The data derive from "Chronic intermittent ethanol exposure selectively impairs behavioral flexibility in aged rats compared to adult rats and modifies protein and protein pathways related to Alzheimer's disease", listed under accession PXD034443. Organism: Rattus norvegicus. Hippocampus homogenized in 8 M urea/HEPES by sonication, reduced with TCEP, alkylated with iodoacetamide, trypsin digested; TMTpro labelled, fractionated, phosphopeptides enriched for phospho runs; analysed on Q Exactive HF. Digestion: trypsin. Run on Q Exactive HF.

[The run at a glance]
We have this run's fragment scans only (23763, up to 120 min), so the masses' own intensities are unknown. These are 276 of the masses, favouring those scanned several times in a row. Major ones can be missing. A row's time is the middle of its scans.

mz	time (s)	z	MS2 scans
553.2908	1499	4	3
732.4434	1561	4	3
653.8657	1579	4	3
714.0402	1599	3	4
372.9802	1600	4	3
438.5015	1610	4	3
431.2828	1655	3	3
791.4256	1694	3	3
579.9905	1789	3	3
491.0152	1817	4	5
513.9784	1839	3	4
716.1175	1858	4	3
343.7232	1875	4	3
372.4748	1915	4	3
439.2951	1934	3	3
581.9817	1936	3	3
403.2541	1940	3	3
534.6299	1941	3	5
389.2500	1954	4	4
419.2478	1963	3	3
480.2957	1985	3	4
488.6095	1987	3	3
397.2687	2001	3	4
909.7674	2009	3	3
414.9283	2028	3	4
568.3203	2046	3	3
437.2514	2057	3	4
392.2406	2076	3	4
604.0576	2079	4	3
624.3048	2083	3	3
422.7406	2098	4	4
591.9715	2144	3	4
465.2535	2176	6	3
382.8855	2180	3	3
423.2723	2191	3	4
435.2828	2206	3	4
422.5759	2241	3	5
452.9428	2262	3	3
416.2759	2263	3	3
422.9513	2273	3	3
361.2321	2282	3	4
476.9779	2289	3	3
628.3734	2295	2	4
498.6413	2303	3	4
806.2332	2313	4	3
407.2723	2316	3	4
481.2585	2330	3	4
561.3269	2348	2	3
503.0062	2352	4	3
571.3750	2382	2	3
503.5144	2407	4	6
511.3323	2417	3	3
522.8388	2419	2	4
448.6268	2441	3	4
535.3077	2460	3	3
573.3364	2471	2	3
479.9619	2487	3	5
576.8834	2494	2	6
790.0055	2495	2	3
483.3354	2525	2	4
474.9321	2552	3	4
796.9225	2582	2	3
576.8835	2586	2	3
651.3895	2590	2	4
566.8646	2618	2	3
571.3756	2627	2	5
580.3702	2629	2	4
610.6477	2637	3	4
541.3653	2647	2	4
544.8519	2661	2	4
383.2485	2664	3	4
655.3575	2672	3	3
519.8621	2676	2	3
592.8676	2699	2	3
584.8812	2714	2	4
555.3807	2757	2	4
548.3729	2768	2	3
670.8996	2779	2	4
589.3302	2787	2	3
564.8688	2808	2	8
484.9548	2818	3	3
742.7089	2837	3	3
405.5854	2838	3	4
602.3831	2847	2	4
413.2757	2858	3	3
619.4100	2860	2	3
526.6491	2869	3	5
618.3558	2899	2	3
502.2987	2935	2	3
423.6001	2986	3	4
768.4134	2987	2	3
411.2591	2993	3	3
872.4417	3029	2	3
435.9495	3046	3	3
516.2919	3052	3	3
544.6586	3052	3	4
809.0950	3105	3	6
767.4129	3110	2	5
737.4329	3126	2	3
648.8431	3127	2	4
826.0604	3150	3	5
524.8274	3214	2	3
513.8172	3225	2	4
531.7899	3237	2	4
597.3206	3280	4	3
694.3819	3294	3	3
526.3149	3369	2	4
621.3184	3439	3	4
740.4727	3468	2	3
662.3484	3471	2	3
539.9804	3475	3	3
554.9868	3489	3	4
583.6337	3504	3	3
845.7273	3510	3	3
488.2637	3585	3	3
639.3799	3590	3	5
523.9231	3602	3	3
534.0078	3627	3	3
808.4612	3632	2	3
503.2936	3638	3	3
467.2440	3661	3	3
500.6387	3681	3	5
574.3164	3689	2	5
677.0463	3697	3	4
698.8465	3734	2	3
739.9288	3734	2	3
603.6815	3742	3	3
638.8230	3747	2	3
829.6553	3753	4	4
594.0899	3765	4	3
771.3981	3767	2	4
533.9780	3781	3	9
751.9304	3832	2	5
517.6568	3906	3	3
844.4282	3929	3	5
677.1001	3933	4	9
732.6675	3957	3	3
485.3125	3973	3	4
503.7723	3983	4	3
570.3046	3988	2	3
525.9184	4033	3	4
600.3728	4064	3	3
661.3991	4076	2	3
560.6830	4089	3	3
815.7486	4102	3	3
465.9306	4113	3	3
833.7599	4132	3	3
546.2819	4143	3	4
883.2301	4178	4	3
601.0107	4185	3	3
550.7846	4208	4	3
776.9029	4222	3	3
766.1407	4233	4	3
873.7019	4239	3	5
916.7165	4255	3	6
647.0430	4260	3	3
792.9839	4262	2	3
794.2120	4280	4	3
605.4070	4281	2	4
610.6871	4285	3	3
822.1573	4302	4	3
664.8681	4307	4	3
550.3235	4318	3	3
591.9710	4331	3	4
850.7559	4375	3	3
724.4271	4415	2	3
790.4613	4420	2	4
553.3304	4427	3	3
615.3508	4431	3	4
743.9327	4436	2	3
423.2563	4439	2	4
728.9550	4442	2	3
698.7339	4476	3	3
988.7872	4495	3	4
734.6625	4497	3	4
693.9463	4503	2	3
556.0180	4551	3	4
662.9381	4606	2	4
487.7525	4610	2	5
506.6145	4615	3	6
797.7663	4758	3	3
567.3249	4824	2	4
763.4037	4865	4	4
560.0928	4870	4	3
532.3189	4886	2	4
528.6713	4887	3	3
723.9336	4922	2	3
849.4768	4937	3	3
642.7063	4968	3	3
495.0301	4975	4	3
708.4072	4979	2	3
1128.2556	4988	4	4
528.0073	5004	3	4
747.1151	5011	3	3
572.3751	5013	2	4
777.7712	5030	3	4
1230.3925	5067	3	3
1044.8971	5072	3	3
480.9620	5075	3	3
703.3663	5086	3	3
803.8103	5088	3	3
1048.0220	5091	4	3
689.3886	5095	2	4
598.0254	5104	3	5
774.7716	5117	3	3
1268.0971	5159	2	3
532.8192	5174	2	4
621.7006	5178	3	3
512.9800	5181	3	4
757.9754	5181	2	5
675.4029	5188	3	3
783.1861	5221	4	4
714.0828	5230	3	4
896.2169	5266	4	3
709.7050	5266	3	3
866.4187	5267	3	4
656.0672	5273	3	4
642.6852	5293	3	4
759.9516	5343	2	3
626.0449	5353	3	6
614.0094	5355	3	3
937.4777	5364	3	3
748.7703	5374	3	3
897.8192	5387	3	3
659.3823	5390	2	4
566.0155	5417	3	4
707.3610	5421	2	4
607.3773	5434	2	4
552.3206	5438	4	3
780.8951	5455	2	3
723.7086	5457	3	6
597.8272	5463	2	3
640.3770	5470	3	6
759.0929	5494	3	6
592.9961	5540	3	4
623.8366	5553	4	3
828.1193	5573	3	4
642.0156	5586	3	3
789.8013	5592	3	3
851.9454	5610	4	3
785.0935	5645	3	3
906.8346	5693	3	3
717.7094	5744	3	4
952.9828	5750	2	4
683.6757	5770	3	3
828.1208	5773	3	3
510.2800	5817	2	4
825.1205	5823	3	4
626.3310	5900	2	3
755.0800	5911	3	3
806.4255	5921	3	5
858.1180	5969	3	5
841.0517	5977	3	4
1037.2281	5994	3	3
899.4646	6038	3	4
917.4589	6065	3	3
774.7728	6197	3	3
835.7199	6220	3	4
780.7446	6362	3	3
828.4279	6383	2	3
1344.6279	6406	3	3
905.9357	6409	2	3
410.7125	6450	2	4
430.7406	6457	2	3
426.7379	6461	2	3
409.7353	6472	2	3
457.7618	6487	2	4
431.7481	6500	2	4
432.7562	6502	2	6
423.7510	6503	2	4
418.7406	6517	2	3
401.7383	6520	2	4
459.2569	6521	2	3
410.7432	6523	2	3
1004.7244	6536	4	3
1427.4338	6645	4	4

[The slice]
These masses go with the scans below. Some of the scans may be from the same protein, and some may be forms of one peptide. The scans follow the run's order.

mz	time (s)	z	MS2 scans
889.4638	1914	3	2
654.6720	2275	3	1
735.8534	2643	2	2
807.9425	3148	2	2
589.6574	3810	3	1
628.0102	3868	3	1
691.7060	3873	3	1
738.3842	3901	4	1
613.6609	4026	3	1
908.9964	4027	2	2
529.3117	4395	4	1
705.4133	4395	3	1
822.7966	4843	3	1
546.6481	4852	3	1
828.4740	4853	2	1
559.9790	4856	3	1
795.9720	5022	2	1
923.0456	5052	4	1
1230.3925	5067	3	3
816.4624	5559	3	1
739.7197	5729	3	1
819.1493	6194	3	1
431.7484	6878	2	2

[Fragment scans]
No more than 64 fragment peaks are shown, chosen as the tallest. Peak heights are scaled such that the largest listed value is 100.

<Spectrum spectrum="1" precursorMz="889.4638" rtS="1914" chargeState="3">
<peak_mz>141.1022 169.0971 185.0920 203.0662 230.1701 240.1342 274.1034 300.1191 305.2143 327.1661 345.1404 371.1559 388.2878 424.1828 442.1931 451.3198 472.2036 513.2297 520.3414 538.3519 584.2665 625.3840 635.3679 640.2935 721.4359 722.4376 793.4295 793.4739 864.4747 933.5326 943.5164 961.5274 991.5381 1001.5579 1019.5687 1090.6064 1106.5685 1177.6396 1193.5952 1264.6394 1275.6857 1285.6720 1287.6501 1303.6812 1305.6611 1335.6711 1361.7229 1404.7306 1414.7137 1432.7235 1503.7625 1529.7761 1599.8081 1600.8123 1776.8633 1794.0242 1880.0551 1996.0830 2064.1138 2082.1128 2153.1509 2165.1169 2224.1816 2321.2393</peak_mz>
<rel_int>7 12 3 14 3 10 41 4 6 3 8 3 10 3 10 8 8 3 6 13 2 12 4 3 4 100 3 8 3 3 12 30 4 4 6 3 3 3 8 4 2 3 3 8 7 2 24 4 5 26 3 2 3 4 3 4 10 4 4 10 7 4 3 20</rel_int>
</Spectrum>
Proposed peptide: unidentified

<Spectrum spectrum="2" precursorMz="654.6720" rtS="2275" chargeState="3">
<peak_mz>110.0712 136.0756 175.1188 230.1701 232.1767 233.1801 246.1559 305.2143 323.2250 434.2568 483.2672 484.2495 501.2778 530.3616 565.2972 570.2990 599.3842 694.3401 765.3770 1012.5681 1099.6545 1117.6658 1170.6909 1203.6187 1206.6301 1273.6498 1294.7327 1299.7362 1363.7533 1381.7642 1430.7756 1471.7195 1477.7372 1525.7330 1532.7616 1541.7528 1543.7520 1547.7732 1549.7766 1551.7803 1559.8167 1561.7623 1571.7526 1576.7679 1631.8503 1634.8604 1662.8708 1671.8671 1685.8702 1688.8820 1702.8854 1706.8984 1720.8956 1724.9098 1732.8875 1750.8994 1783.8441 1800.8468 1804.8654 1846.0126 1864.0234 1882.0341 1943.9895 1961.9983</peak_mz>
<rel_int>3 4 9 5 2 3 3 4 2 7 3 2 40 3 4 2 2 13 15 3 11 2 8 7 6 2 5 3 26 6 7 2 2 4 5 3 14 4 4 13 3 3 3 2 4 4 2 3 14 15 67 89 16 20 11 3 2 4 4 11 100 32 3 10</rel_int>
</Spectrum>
Proposed peptide: [TMTpro]-EMEAPK[TMTpro]S[Phospho]PGTAR - high
Source protein: Synaptojanin-1 (Synj1, Q62910)
Fragment ions: 175.12 (y1), 246.16 (y2), 501.28 (y5), 434.26 (b1), 565.30 (b2), 694.34 (b3), 765.38 (b4), 1294.73 (b6), 483.27 (y5-H2O), 484.25 (y5-NH3), 570.30 (y6-H3PO4), 1099.65 (y8-H3PO4), 1170.69 (y9-H3PO4), 1299.74 (y10-H3PO4), 1430.78 (y11-H3PO4), 1363.75 (b7-H3PO4), 1541.75 (b8-NH3), 1962.00 (p), 305.21 (cleaved tag)

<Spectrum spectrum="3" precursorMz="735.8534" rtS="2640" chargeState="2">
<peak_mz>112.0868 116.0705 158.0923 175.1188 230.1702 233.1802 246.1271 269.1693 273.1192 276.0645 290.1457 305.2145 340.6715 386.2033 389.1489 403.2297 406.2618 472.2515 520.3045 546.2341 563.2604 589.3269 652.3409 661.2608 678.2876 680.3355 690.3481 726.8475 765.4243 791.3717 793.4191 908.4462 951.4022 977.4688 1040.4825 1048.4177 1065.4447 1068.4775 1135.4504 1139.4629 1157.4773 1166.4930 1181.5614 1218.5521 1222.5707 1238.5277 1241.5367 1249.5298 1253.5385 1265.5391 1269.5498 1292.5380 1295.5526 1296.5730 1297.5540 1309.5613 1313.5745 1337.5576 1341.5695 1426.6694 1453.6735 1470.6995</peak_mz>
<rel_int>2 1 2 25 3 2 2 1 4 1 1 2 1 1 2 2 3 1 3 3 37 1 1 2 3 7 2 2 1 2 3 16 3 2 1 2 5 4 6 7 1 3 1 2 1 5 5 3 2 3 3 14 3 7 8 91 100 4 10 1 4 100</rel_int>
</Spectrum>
Proposed peptide: [TMTpro]-TNC[Carbamidomethyl]LDC[Carbamidomethyl]LDR - high
Source protein: Synaptojanin-1 (Synj1, Q62910)
Fragment ions: 175.12 (y1), 290.15 (y2), 403.23 (y3), 563.26 (y4), 678.29 (y5), 791.37 (y6), 951.40 (y7), 1065.44 (y8), 406.26 (b1), 520.30 (b2), 680.34 (b3), 793.42 (b4), 908.45 (b5), 1068.48 (b6), 1181.56 (b7), 158.09 (y1-NH3), 273.12 (y2-NH3), 386.20 (y3-NH3), 546.23 (y4-NH3), 661.26 (y5-NH3), 1048.42 (y8-NH3), 652.34 (a3), 765.42 (a4), 1040.48 (a6), 726.85 (p-H2O++), 1470.70 (p), 389.15 (int. C[Carbamidomethyl]LD), 112.09 (imm. R-NH3), 305.21 (cleaved tag)

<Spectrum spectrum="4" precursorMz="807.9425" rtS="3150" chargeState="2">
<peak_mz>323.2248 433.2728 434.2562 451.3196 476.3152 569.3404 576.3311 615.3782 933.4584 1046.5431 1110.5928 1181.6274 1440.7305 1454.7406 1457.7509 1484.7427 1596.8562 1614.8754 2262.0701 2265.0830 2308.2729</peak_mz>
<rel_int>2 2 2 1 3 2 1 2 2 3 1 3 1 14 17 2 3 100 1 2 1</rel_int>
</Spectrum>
Proposed peptide: [TMTpro]-EAANENIPSLPR - fairly high
Source protein: Phospholipase D2 (Pld2, P70498)
Fragment ions: 569.34 (y5), 1110.59 (y10), 1181.63 (y11), 434.26 (b1), 576.33 (b3), 933.46 (b6), 1046.54 (b7), 1614.88 (p)

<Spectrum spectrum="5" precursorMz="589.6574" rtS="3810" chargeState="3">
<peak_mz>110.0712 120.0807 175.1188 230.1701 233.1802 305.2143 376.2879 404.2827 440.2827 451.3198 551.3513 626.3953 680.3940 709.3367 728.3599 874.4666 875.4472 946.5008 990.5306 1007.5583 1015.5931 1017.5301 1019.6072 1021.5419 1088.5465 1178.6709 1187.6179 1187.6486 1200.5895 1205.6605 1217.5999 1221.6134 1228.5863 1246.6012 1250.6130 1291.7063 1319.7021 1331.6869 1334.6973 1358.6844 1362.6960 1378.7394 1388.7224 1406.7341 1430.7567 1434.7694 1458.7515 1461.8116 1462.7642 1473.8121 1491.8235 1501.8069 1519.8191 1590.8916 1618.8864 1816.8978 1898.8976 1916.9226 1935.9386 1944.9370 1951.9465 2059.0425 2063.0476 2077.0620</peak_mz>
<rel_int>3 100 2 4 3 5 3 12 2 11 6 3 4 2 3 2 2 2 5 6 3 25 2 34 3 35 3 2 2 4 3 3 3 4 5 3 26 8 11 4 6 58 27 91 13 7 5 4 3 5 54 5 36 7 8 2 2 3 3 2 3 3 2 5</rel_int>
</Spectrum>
Proposed peptide: no peptide assigned

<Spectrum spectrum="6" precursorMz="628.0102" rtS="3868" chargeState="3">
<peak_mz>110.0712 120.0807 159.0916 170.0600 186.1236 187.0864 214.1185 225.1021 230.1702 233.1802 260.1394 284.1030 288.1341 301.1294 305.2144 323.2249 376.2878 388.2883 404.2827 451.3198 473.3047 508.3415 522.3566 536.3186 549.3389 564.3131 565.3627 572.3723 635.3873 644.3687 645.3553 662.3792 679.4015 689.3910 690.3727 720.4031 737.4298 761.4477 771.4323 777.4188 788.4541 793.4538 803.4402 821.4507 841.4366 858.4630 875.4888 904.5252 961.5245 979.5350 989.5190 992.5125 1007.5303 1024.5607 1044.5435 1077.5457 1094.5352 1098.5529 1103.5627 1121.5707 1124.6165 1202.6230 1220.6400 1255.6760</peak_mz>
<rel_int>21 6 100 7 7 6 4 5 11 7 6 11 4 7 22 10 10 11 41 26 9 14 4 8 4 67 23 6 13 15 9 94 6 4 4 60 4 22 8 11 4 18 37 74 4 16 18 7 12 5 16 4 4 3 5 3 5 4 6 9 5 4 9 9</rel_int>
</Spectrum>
Proposed peptide: [TMTpro]-VC[Carbamidomethyl]VGTWNVN[Ammonia-loss]GGK[TMTpro] - medium
Source protein: Synaptojanin-1 (Synj1, Q62910), if the peptide is right
Fragment ions: 451.32 (y1), 508.34 (y2), 565.36 (y3), 662.38 (y4), 761.45 (y5), 875.49 (y6), 404.28 (b1), 564.31 (b2), 720.40 (b4), 821.45 (b5), 1007.53 (b6), 1121.57 (b7), 1220.64 (b8), 644.37 (y4-H2O), 645.36 (y4-NH3), 858.46 (y6-NH3), 1044.54 (y7-NH3), 803.44 (b5-H2O), 989.52 (b6-H2O), 1103.56 (b7-H2O), 1202.62 (b8-H2O), 376.29 (a1), 536.32 (a2), 635.39 (a3), 793.45 (a5), 979.54 (a6), 186.12 (int. NV-CO), 214.12 (int. NV), 260.14 (int. TW-CO), 288.13 (int. TW), 301.13 (int. WN), 159.09 (imm. W), 305.21 (cleaved tag)

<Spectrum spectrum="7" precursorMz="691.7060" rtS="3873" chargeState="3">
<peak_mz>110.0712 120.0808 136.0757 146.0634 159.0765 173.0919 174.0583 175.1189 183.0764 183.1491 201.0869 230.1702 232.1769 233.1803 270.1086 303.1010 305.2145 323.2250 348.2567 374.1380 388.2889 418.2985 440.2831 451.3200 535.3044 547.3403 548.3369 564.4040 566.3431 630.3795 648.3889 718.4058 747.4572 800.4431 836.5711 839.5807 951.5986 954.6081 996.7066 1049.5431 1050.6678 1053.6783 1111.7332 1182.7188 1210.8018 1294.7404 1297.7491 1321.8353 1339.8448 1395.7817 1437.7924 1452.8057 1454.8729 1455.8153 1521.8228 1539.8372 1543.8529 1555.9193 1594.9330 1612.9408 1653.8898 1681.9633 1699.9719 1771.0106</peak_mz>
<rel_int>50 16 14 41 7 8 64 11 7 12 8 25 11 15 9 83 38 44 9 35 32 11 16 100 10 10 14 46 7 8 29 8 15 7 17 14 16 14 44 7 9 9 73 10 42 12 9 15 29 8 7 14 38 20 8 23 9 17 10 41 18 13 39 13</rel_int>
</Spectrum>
Proposed peptide: [Acetyl]-MEASGTDEVDK[TMTpro]LK[TMTpro] - high
Source protein: Cysteine protease (Atg4c, F1M3M0)
Fragment ions: 451.32 (y1), 564.40 (y2), 996.71 (y3), 1111.73 (y4), 1210.80 (y5), 1339.84 (y6), 1454.87 (y7), 1555.92 (y8), 1612.94 (y9), 1699.97 (y10), 1771.01 (y11), 174.06 (b1), 303.10 (b2), 374.14 (b3), 1321.84 (y6-H2O), 1594.93 (y9-H2O), 1681.96 (y10-H2O), 146.06 (a1), 159.08 (int. AS), 173.09 (int. EA-CO), 183.08 (int. EA-H2O), 201.09 (int. EA), 548.34 (int. DK[TMTpro]), 305.21 (cleaved tag)

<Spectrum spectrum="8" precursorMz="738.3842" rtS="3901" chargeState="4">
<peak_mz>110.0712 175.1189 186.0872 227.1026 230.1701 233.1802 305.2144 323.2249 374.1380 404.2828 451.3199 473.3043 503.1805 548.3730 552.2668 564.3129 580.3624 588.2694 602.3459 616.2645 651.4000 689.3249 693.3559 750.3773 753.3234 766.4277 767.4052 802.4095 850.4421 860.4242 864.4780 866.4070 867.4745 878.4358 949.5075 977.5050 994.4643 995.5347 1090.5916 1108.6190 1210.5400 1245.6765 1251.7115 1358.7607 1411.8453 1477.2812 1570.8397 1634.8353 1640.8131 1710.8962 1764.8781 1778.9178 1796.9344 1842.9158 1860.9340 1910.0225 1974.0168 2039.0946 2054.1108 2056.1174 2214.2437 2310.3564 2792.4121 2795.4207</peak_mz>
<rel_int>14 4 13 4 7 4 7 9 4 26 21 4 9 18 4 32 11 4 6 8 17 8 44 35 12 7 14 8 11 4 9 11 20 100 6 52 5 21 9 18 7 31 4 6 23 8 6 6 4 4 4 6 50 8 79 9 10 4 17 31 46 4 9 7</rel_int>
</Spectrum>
Proposed peptide: [TMTpro]-VC[Carbamidomethyl]EGQVLPEM[Oxidation]EIHLQTDAEK[TMTpro] - high
Source protein: Heat shock protein 75 kDa, mitochondrial (Trap1, Q5XHZ0)
Fragment ions: 451.32 (y1), 580.36 (y2), 651.40 (y3), 766.43 (y4), 867.47 (y5), 995.53 (y6), 1108.62 (y7), 1245.68 (y8), 1358.76 (y9), 1634.84 (y11), 1860.93 (y13), 1974.02 (y14), 404.28 (b1), 564.31 (b2), 693.36 (b3), 750.38 (b4), 878.44 (b5), 977.51 (b6), 1090.59 (b7), 1842.92 (b13), 850.44 (y5-NH3), 1570.84 (y11-CH4SO), 1796.93 (y13-CH4SO), 1910.02 (y14-CH4SO), 860.42 (b5-H2O), 1778.92 (b13-CH4SO), 949.51 (a6), 186.09 (int. GQ), 227.10 (int. PE), 374.14 (int. PEM[Oxidation]), 503.18 (int. PEM[Oxidation]E), 616.26 (int. PEM[Oxidation]EI), 753.32 (int. PEM[Oxidation]EIH), 110.07 (imm. H), 305.21 (cleaved tag)

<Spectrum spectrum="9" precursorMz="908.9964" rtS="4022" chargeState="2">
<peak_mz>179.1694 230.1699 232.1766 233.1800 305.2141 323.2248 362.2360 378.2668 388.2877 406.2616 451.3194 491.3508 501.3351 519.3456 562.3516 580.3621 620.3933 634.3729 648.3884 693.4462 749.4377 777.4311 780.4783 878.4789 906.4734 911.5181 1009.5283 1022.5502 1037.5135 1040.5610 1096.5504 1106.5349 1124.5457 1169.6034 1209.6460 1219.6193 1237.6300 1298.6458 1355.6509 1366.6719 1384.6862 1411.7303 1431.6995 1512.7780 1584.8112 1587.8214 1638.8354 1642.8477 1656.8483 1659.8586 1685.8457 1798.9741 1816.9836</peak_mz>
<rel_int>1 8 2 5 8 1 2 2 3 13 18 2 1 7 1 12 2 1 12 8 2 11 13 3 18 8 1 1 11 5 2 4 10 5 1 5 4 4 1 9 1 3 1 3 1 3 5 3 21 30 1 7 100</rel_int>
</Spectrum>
Proposed peptide: [TMTpro]-TLEEEMSLEK[TMTpro] - high
Source protein: Synaptojanin-1 (Synj1, Q62910)
Fragment ions: 451.32 (y1), 580.36 (y2), 693.45 (y3), 780.48 (y4), 911.52 (y5), 1040.56 (y6), 1169.60 (y7), 1298.65 (y8), 1411.73 (y9), 406.26 (b1), 519.35 (b2), 648.39 (b3), 777.43 (b4), 906.47 (b5), 1037.51 (b6), 1124.55 (b7), 1237.63 (b8), 1366.67 (b9), 562.35 (y2-H2O), 1022.55 (y6-H2O), 501.34 (b2-H2O), 1106.53 (b7-H2O), 1219.62 (b8-H2O), 378.27 (a1), 491.35 (a2), 620.39 (a3), 749.44 (a4), 878.48 (a5), 1096.55 (a7), 1816.98 (p), 305.21 (cleaved tag)

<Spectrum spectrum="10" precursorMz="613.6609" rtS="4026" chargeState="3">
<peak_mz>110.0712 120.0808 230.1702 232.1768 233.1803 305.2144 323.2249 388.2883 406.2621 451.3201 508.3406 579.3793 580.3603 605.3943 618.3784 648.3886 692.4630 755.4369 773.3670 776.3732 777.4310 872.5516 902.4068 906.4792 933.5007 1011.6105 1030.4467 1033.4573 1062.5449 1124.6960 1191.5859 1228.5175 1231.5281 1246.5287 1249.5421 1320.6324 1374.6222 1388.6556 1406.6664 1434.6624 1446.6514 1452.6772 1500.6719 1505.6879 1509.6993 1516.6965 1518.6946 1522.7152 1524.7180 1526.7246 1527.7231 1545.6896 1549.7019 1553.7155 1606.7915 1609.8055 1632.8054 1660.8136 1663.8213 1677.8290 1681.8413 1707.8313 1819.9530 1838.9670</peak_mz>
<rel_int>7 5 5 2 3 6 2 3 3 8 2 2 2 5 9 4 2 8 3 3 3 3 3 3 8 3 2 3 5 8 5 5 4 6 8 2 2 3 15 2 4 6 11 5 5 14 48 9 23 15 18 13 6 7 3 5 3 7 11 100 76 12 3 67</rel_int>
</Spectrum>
Proposed peptide: no confident match

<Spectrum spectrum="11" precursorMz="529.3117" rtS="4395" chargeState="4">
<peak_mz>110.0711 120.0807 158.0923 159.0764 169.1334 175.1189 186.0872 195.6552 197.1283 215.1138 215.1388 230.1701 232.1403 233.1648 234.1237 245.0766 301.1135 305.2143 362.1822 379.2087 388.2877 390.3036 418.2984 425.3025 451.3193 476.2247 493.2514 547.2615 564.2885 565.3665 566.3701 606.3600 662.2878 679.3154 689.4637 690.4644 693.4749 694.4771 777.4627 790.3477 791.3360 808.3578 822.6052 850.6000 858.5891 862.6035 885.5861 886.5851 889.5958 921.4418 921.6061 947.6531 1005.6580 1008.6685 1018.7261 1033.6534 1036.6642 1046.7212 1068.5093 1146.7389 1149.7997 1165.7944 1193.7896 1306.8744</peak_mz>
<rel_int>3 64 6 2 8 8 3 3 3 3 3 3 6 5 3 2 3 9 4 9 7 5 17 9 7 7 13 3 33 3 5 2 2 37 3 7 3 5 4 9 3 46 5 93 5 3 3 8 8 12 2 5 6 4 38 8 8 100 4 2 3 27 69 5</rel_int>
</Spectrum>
Proposed peptide: [TMTpro]-IK[TMTpro]PVFIEDANFGR - high
Source protein: Voltage-dependent calcium channel subunit alpha-2/delta-1 (Cacna2d1, P54290)
Fragment ions: 175.12 (y1), 232.14 (y2), 379.21 (y3), 493.25 (y4), 564.29 (y5), 679.32 (y6), 808.36 (y7), 921.44 (y8), 1068.51 (y9), 418.30 (b1), 850.60 (b2), 947.65 (b3), 1046.72 (b4), 1193.79 (b5), 1306.87 (b6), 158.09 (y1-NH3), 215.11 (y2-NH3), 362.18 (y3-NH3), 476.22 (y4-NH3), 547.26 (y5-NH3), 662.29 (y6-NH3), 790.35 (y7-H2O), 791.34 (y7-NH3), 390.30 (a1), 822.61 (a2), 1018.73 (a4), 1165.79 (a5), 169.13 (int. PV-CO), 186.09 (int. AN), 197.13 (int. PV), 245.08 (int. ED), 301.11 (int. DAN), 120.08 (imm. F), 305.21 (cleaved tag)

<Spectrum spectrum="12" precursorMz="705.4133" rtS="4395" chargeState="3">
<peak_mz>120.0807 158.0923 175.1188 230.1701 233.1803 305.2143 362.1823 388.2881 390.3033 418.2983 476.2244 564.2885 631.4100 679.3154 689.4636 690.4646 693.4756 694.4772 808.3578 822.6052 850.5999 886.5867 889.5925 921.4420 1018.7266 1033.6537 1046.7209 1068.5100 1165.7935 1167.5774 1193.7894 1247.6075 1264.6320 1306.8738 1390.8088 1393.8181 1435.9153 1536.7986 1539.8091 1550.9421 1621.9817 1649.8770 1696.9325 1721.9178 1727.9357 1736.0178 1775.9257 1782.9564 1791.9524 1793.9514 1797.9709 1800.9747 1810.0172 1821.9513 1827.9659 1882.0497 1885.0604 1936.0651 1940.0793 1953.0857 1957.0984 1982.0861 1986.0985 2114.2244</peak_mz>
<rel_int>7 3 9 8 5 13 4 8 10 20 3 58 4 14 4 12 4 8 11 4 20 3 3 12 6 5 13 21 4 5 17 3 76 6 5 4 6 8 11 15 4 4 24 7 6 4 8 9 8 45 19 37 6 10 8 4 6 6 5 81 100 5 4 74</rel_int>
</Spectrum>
Same neutral mass as scan 11, at another charge and at about the same time. Shared peaks include that scan's b5, b6, y1, y5, y6, y7, y8 and y9.
Proposed peptide: [TMTpro]-IK[TMTpro]PVFIEDANFGR - high
Source protein: Voltage-dependent calcium channel subunit alpha-2/delta-1 (Cacna2d1, P54290)
Fragment ions: 175.12 (y1), 564.29 (y5), 679.32 (y6), 808.36 (y7), 921.44 (y8), 1068.51 (y9), 1167.58 (y10), 1264.63 (y11), 1696.93 (y12), 418.30 (b1), 850.60 (b2), 1046.72 (b4), 1193.79 (b5), 1306.87 (b6), 1435.92 (b7), 1550.94 (b8), 1621.98 (b9), 1736.02 (b10), 158.09 (y1-NH3), 362.18 (y3-NH3), 476.22 (y4-NH3), 1247.61 (y11-NH3), 390.30 (a1), 822.61 (a2), 1018.73 (a4), 1165.79 (a5), 2114.22 (p), 120.08 (imm. F), 305.21 (cleaved tag)

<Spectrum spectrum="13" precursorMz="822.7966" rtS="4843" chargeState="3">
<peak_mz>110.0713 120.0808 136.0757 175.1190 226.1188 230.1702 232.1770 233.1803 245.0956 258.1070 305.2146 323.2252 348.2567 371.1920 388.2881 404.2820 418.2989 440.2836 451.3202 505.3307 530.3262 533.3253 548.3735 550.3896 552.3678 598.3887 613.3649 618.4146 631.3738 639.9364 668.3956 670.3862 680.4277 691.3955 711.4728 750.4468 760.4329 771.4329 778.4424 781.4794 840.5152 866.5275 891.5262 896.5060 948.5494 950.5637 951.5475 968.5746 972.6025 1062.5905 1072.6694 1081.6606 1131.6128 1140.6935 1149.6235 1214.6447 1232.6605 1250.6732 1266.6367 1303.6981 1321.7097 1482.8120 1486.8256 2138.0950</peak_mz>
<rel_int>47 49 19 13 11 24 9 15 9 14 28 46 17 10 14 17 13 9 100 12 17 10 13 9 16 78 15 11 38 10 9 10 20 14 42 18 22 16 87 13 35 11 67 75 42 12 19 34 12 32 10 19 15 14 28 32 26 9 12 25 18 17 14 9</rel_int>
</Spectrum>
Proposed peptide: [TMTpro]-VTLYDPM[Oxidation]SGVLTSVQTK[TMTpro] isolated at M+3 - fairly high; [TMTpro]-VTLYDP[Oxidation]MSGVLTSVQTK[TMTpro] isolated at M+3 - very low
Source protein: E3 ubiquitin-protein ligase NEDD4 (Nedd4, Q62940)
Fragment ions (first sequence): 451.32 (y1), 552.37 (y2), 680.43 (y3), 866.53 (y5), 404.28 (b1), 505.33 (b2), 618.41 (b3), 781.48 (b4), 896.51 (b5), 1266.64 (b9-H2O), 136.08 (imm. Y), 305.21 (cleaved tag)

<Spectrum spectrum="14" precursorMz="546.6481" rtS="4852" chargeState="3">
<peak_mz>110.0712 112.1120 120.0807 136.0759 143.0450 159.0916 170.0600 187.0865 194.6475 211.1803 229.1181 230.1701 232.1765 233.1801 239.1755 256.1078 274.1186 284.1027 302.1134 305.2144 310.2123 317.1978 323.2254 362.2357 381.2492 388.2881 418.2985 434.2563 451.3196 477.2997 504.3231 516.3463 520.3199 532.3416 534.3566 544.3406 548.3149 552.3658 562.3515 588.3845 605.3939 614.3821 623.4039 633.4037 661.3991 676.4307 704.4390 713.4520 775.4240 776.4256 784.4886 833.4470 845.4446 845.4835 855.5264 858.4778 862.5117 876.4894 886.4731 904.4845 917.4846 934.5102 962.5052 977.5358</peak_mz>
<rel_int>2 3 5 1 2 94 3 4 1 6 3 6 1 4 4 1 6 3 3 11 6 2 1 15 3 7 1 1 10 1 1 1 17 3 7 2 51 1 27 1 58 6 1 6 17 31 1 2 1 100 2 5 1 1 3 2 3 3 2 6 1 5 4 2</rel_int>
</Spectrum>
Proposed peptide: no confident match

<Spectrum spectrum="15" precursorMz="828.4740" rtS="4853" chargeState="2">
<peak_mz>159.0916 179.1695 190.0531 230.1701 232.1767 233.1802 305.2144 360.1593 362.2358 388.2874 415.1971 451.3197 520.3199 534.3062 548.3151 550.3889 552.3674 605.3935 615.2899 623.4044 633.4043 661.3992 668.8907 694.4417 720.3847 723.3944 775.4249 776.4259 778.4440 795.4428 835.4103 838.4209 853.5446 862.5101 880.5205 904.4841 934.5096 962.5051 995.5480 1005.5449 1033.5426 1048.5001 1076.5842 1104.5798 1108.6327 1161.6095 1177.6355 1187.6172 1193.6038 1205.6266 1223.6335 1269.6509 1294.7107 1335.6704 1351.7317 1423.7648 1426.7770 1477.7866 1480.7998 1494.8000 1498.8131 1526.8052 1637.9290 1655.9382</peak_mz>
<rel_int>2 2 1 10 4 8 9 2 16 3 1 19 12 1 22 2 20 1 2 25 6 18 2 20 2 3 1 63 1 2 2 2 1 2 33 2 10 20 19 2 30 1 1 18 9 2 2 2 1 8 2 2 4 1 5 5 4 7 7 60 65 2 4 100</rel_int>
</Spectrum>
Proposed peptide: [TMTpro]-GWIDWAATK[TMTpro] - high
Source protein: NDRG family member 4 (Ndrg4, D3Z831)
Fragment ions: 451.32 (y1), 552.37 (y2), 623.40 (y3), 694.44 (y4), 880.52 (y5), 995.55 (y6), 1108.63 (y7), 1294.71 (y8), 362.24 (b1), 548.32 (b2), 661.40 (b3), 776.43 (b4), 962.51 (b5), 1033.54 (b6), 1104.58 (b7), 1205.63 (b8), 605.39 (y3-H2O), 862.51 (y5-H2O), 1187.62 (b8-H2O), 520.32 (a2), 633.40 (a3), 934.51 (a5), 1005.54 (a6), 1076.58 (a7), 1177.64 (a8), 1655.94 (p), 415.20 (int. WID), 159.09 (imm. W), 305.21 (cleaved tag)

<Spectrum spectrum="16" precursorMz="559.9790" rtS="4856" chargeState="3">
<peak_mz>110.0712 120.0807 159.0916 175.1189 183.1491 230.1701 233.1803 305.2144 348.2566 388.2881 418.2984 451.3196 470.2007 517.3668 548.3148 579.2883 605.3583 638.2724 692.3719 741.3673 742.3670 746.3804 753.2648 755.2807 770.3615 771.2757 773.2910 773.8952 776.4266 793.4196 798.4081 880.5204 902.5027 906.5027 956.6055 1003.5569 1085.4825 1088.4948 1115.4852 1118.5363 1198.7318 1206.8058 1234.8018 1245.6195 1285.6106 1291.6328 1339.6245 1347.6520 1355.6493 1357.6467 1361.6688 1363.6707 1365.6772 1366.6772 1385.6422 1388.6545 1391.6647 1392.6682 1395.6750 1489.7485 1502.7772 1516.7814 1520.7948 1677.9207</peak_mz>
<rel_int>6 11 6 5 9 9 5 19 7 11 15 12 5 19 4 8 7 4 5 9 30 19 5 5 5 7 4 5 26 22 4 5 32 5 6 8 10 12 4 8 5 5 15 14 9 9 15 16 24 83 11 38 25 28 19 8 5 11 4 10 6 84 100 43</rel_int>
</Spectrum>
Proposed peptide: no reliable match

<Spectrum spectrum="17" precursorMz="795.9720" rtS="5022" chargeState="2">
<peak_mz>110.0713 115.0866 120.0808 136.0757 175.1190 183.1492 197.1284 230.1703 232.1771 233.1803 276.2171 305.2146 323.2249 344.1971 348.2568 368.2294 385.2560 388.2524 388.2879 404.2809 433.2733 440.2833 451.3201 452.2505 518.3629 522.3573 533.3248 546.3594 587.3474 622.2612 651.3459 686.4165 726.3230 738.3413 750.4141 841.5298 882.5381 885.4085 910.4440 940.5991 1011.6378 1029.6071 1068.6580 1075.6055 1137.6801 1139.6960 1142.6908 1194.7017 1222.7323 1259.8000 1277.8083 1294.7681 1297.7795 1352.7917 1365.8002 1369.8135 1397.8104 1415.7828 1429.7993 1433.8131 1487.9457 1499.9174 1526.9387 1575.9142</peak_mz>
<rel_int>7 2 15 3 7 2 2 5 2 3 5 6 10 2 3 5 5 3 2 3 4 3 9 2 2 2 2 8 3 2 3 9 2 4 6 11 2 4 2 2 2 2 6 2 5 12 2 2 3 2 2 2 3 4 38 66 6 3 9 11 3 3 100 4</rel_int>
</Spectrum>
Proposed peptide: [TMTpro]-M[Oxidation]AGAVPVFIPLR - high
Source protein: Kynurenine--oxoglutarate transaminase 3 (Kyat3, Q58FK9)
Fragment ions: 175.12 (y1), 385.26 (y3), 841.53 (y7), 940.60 (y8), 1011.64 (y9), 1068.66 (y10), 1139.70 (y11), 452.25 (b1), 651.35 (b4), 750.41 (b5), 368.23 (y3-NH3), 587.35 (b4-CH4SO), 686.42 (b5-CH4SO), 882.54 (b7-CH4SO), 1029.61 (b8-CH4SO), 1142.69 (b9-CH4SO), 120.08 (imm. F), 305.21 (cleaved tag)

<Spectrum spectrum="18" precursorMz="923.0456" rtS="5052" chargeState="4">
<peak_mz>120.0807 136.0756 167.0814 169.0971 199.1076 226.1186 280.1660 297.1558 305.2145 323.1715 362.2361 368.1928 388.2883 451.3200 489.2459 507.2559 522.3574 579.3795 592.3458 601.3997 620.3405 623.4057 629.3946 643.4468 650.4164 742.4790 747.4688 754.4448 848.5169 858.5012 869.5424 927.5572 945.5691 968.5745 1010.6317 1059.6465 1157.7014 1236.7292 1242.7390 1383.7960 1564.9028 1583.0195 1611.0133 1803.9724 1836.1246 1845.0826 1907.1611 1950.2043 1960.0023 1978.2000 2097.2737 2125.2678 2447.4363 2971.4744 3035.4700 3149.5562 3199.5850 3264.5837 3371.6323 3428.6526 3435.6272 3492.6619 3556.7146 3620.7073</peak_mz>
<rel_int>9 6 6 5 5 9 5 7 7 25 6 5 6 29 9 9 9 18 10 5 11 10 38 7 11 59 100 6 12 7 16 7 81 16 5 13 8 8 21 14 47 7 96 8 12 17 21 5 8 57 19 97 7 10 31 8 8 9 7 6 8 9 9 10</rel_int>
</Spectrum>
Proposed peptide: [TMTpro]-GPAVLPEPLK[TMTpro]PQAAFPPQPSLPTPAQK[TMTpro] - high
Source protein: Synaptojanin-1 (Synj1, Q62910)
Fragment ions: 451.32 (y1), 579.38 (y2), 650.42 (y3), 747.47 (y4), 848.52 (y5), 945.57 (y6), 1242.74 (y9), 1564.90 (y12), 362.24 (b1), 629.39 (b4), 742.48 (b5), 968.57 (b7), 1611.01 (b10), 1836.12 (b12), 1907.16 (b13), 1978.20 (b14), 2125.27 (b15), 2447.44 (b18), 927.56 (y6-H2O), 601.40 (a4), 1583.02 (a10), 1950.20 (a14), 2097.27 (a15), 1845.08 (p++), 169.10 (int. PA), 199.11 (int. PT), 226.12 (int. PQ), 297.16 (int. PQA), 323.17 (int. PPQ), 368.19 (int. PQAA), 507.26 (int. PPQPS), 620.34 (int. PPQPSL), 643.45 (int. PLK[TMTpro]), 869.54 (int. PEPLK[TMTpro]), 120.08 (imm. F), 305.21 (cleaved tag)

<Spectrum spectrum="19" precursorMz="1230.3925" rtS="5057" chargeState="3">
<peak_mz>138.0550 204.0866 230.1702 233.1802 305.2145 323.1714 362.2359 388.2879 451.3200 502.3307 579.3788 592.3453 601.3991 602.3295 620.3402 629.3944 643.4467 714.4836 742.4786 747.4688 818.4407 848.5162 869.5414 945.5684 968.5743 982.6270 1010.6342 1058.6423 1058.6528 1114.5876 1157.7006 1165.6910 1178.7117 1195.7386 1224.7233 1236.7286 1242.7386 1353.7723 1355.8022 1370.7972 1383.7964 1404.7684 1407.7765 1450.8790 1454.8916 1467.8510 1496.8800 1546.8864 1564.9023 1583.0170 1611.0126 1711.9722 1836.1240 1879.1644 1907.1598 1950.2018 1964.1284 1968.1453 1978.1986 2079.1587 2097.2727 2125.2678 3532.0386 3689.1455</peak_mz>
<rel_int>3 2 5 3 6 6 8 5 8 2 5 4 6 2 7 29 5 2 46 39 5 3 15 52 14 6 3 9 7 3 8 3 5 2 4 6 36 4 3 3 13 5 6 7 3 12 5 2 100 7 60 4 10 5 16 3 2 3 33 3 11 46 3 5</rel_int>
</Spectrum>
Same neutral mass as scan 18, at another charge and at about the same time. The peaks in common include that scan's b15, y1, y2, y4, y5, y6, y9 and y12.
Proposed peptide: [TMTpro]-GPAVLPEPLK[TMTpro]PQAAFPPQPSLPTPAQK[TMTpro] - high
Source protein: Synaptojanin-1 (Synj1, Q62910)
Fragment ions: 451.32 (y1), 579.38 (y2), 747.47 (y4), 848.52 (y5), 945.57 (y6), 1058.65 (y7), 1242.74 (y9), 1370.80 (y10), 1467.85 (y11), 1564.90 (y12), 1711.97 (y13), 2079.16 (y17), 362.24 (b1), 629.39 (b4), 742.48 (b5), 968.57 (b7), 1178.71 (b9), 1611.01 (b10), 1836.12 (b12), 1907.16 (b13), 1978.20 (b14), 2125.27 (b15), 1353.77 (y10-NH3), 1546.89 (y12-H2O), 502.33 (a3), 601.40 (a4), 714.48 (a5), 1583.02 (a10), 1879.16 (a13), 1950.20 (a14), 2097.27 (a15), 1224.72 (p-NH3+++), 3689.15 (p), 323.17 (int. PPQ), 620.34 (int. PPQPSL), 643.45 (int. PLK[TMTpro]), 869.54 (int. PEPLK[TMTpro]), 305.21 (cleaved tag)

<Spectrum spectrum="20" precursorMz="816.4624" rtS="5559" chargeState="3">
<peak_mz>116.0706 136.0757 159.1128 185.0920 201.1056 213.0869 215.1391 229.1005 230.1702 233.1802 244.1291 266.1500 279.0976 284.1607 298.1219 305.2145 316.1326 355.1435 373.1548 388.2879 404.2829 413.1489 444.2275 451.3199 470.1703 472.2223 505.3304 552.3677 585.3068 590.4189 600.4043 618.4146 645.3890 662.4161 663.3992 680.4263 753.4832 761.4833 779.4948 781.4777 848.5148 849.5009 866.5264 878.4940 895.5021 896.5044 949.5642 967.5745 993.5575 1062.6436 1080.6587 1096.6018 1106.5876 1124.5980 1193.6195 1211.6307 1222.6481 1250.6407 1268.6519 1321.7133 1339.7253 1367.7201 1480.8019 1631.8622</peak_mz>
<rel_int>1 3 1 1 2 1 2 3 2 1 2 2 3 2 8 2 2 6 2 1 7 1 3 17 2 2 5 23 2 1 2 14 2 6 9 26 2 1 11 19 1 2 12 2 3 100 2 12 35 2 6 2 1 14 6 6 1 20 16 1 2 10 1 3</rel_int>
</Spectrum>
Proposed peptide: [TMTpro]-VTLYDPMSGVLTSVQTK[TMTpro] - high
Source protein: E3 ubiquitin-protein ligase NEDD4 (Nedd4, Q62940)
Fragment ions: 451.32 (y1), 552.37 (y2), 680.43 (y3), 779.49 (y4), 866.53 (y5), 967.57 (y6), 1080.66 (y7), 404.28 (b1), 505.33 (b2), 618.41 (b3), 781.48 (b4), 896.50 (b5), 993.56 (b6), 1124.60 (b7), 1211.63 (b8), 1268.65 (b9), 1367.72 (b10), 1480.80 (b11), 662.42 (y3-H2O), 663.40 (y3-NH3), 761.48 (y4-H2O), 848.51 (y5-H2O), 849.50 (y5-NH3), 949.56 (y6-H2O), 1062.64 (y7-H2O), 600.40 (b3-H2O), 878.49 (b5-H2O), 1106.59 (b7-H2O), 1193.62 (b8-H2O), 1250.64 (b9-H2O), 590.42 (a3), 753.48 (a4), 1096.60 (a7), 1339.73 (a10), 185.09 (int. DP-CO), 201.11 (int. PM-CO), 213.09 (int. DP), 215.14 (int. TL), 229.10 (int. PM), 244.13 (int. SGV), 279.10 (int. YD), 298.12 (int. PMS-H2O), 316.13 (int. PMS), 373.15 (int. PMSG), 472.22 (int. PMSGV), 585.31 (int. PMSGVL), 136.08 (imm. Y), 305.21 (cleaved tag)

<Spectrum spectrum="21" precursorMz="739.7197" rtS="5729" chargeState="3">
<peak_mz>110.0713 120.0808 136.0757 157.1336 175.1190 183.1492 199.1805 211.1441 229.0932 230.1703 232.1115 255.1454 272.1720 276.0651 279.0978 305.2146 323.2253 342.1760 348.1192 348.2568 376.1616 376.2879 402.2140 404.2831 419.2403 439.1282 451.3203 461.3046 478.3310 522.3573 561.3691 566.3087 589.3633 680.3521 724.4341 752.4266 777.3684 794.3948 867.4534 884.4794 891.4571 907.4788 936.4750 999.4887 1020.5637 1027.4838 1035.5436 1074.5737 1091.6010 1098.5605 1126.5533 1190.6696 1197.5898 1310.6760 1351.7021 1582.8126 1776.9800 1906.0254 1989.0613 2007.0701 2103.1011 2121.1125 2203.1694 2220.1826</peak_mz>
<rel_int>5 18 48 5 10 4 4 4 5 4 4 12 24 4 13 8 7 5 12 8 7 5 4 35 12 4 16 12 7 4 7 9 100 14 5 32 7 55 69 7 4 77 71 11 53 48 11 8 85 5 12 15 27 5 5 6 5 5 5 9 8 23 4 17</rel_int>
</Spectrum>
Proposed peptide: [TMTpro]-VGQYDC[Carbamidomethyl]VAIINNFFPR - high
Source protein: Ankyrin repeat and MYND domain-containing protein 2 (Ankmy2, A0A0G2K8N6)
Fragment ions: 175.12 (y1), 272.17 (y2), 419.24 (y3), 566.31 (y4), 680.35 (y5), 794.39 (y6), 907.48 (y7), 1020.56 (y8), 1091.60 (y9), 1190.67 (y10), 404.28 (b1), 461.30 (b2), 589.36 (b3), 752.43 (b4), 867.45 (b5), 1027.48 (b6), 1126.55 (b7), 1197.59 (b8), 1310.68 (b9), 255.15 (y2-NH3), 402.21 (y3-NH3), 777.37 (y6-NH3), 1074.57 (y9-NH3), 376.29 (a1), 561.37 (a3), 724.43 (a4), 999.49 (a6), 1098.56 (a7), 229.09 (int. NN), 276.07 (int. DC[Carbamidomethyl]), 279.10 (int. YD), 342.18 (int. INN), 376.16 (int. NNF), 439.13 (int. YDC[Carbamidomethyl]), 120.08 (imm. F), 136.08 (imm. Y), 305.21 (cleaved tag)

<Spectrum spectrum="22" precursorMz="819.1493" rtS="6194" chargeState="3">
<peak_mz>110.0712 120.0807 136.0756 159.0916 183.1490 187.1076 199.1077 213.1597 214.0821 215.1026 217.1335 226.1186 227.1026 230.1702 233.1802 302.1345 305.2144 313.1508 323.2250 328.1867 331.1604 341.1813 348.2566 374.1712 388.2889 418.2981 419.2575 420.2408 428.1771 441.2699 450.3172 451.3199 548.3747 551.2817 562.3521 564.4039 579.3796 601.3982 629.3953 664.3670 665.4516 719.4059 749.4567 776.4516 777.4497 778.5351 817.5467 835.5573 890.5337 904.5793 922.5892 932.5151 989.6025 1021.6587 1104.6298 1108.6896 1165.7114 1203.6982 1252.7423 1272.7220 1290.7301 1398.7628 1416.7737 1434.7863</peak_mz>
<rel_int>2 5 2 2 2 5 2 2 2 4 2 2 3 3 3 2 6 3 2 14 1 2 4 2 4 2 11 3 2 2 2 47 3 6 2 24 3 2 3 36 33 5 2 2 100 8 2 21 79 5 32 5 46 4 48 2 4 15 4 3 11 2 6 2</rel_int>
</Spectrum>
Proposed peptide: [TMTpro]-DMLILVDVSGSVSGLTLK[TMTpro] - high
Source protein: Voltage-dependent calcium channel subunit alpha-2/delta-1 (Cacna2d1, P54290)
Fragment ions: 451.32 (y1), 564.40 (y2), 665.45 (y3), 778.54 (y4), 835.56 (y5), 922.59 (y6), 1021.66 (y7), 1108.69 (y8), 1165.71 (y9), 1252.74 (y10), 420.24 (b1), 551.28 (b2), 664.37 (b3), 777.45 (b4), 890.53 (b5), 989.60 (b6), 1104.63 (b7), 1203.70 (b8), 1290.73 (b9), 1434.79 (b11), 817.55 (y5-H2O), 904.58 (y6-H2O), 1272.72 (b9-H2O), 1416.77 (b11-H2O), 749.46 (a4), 187.11 (int. VS), 213.16 (int. LV), 215.10 (int. VD), 302.13 (int. DVS), 328.19 (int. LVD), 331.16 (int. VSGS), 441.27 (int. ILVD), 305.21 (cleaved tag)

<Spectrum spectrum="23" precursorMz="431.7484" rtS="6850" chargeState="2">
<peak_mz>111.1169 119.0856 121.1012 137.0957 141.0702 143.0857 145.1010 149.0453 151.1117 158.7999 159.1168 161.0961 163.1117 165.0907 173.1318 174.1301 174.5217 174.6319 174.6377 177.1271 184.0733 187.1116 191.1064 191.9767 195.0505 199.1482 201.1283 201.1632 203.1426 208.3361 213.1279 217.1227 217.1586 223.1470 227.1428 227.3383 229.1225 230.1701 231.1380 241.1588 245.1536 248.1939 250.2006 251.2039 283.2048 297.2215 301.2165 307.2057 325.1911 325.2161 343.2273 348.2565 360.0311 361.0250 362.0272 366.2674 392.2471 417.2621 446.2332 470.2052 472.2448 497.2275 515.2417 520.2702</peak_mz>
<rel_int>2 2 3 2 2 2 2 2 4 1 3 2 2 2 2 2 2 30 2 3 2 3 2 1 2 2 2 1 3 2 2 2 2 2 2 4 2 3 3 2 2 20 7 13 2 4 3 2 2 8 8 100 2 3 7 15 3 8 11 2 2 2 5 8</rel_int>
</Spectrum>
Proposed peptide: no confident match

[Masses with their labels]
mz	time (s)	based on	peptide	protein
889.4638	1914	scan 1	unknown	-
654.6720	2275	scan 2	[TMTpro]-EMEAPK[TMTpro]S[Phospho]PGTAR	Synj1
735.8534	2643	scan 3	[TMTpro]-TNC[Carbamidomethyl]LDC[Carbamidomethyl]LDR	Synj1
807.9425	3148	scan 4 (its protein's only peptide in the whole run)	[TMTpro]-EAANENIPSLPR	Pld2 (rests on one peptide)
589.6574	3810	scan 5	unknown	-
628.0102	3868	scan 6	[TMTpro]-VC[Carbamidomethyl]VGTWNVN[Ammonia-loss]GGK[TMTpro] (uncertain)	Synj1, if the peptide is right
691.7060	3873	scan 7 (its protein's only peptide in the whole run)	[Acetyl]-MEASGTDEVDK[TMTpro]LK[TMTpro]	Atg4c (rests on one peptide)
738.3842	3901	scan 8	[TMTpro]-VC[Carbamidomethyl]EGQVLPEM[Oxidation]EIHLQTDAEK[TMTpro]	Trap1
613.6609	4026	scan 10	unknown	-
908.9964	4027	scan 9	[TMTpro]-TLEEEMSLEK[TMTpro]	Synj1
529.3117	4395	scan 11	[TMTpro]-IK[TMTpro]PVFIEDANFGR	Cacna2d1
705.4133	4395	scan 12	[TMTpro]-IK[TMTpro]PVFIEDANFGR	Cacna2d1
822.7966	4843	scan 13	[TMTpro]-VTLYDPM[Oxidation]SGVLTSVQTK[TMTpro] isolated at M+3 (site uncertain)	Nedd4
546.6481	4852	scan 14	unknown	-
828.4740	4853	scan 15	[TMTpro]-GWIDWAATK[TMTpro]	Ndrg4
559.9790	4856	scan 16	unknown	-
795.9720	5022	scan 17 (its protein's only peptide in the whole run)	[TMTpro]-M[Oxidation]AGAVPVFIPLR	Kyat3 (rests on one peptide)
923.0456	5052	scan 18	[TMTpro]-GPAVLPEPLK[TMTpro]PQAAFPPQPSLPTPAQK[TMTpro]	Synj1
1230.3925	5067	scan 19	[TMTpro]-GPAVLPEPLK[TMTpro]PQAAFPPQPSLPTPAQK[TMTpro]	Synj1
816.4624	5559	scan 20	[TMTpro]-VTLYDPMSGVLTSVQTK[TMTpro]	Nedd4
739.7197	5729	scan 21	[TMTpro]-VGQYDC[Carbamidomethyl]VAIINNFFPR	Ankmy2
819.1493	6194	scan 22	[TMTpro]-DMLILVDVSGSVSGLTLK[TMTpro]	Cacna2d1
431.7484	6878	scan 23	unknown	-

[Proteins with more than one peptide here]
- Scans 2, 3, 9, 18 and 19: 4 peptides of Synaptojanin-1 (Synj1, Q62910). These scans cover residues 381-389, 976-985, 1154-1165 and 1230-1256 of its 1574 residues. Scan 6 may belong here too.
- Scans 11, 12 and 22: 2 peptides of Voltage-dependent calcium channel subunit alpha-2/delta-1 (Cacna2d1, P54290). These scans cover residues 145-157 and 252-269 of its 1091 residues.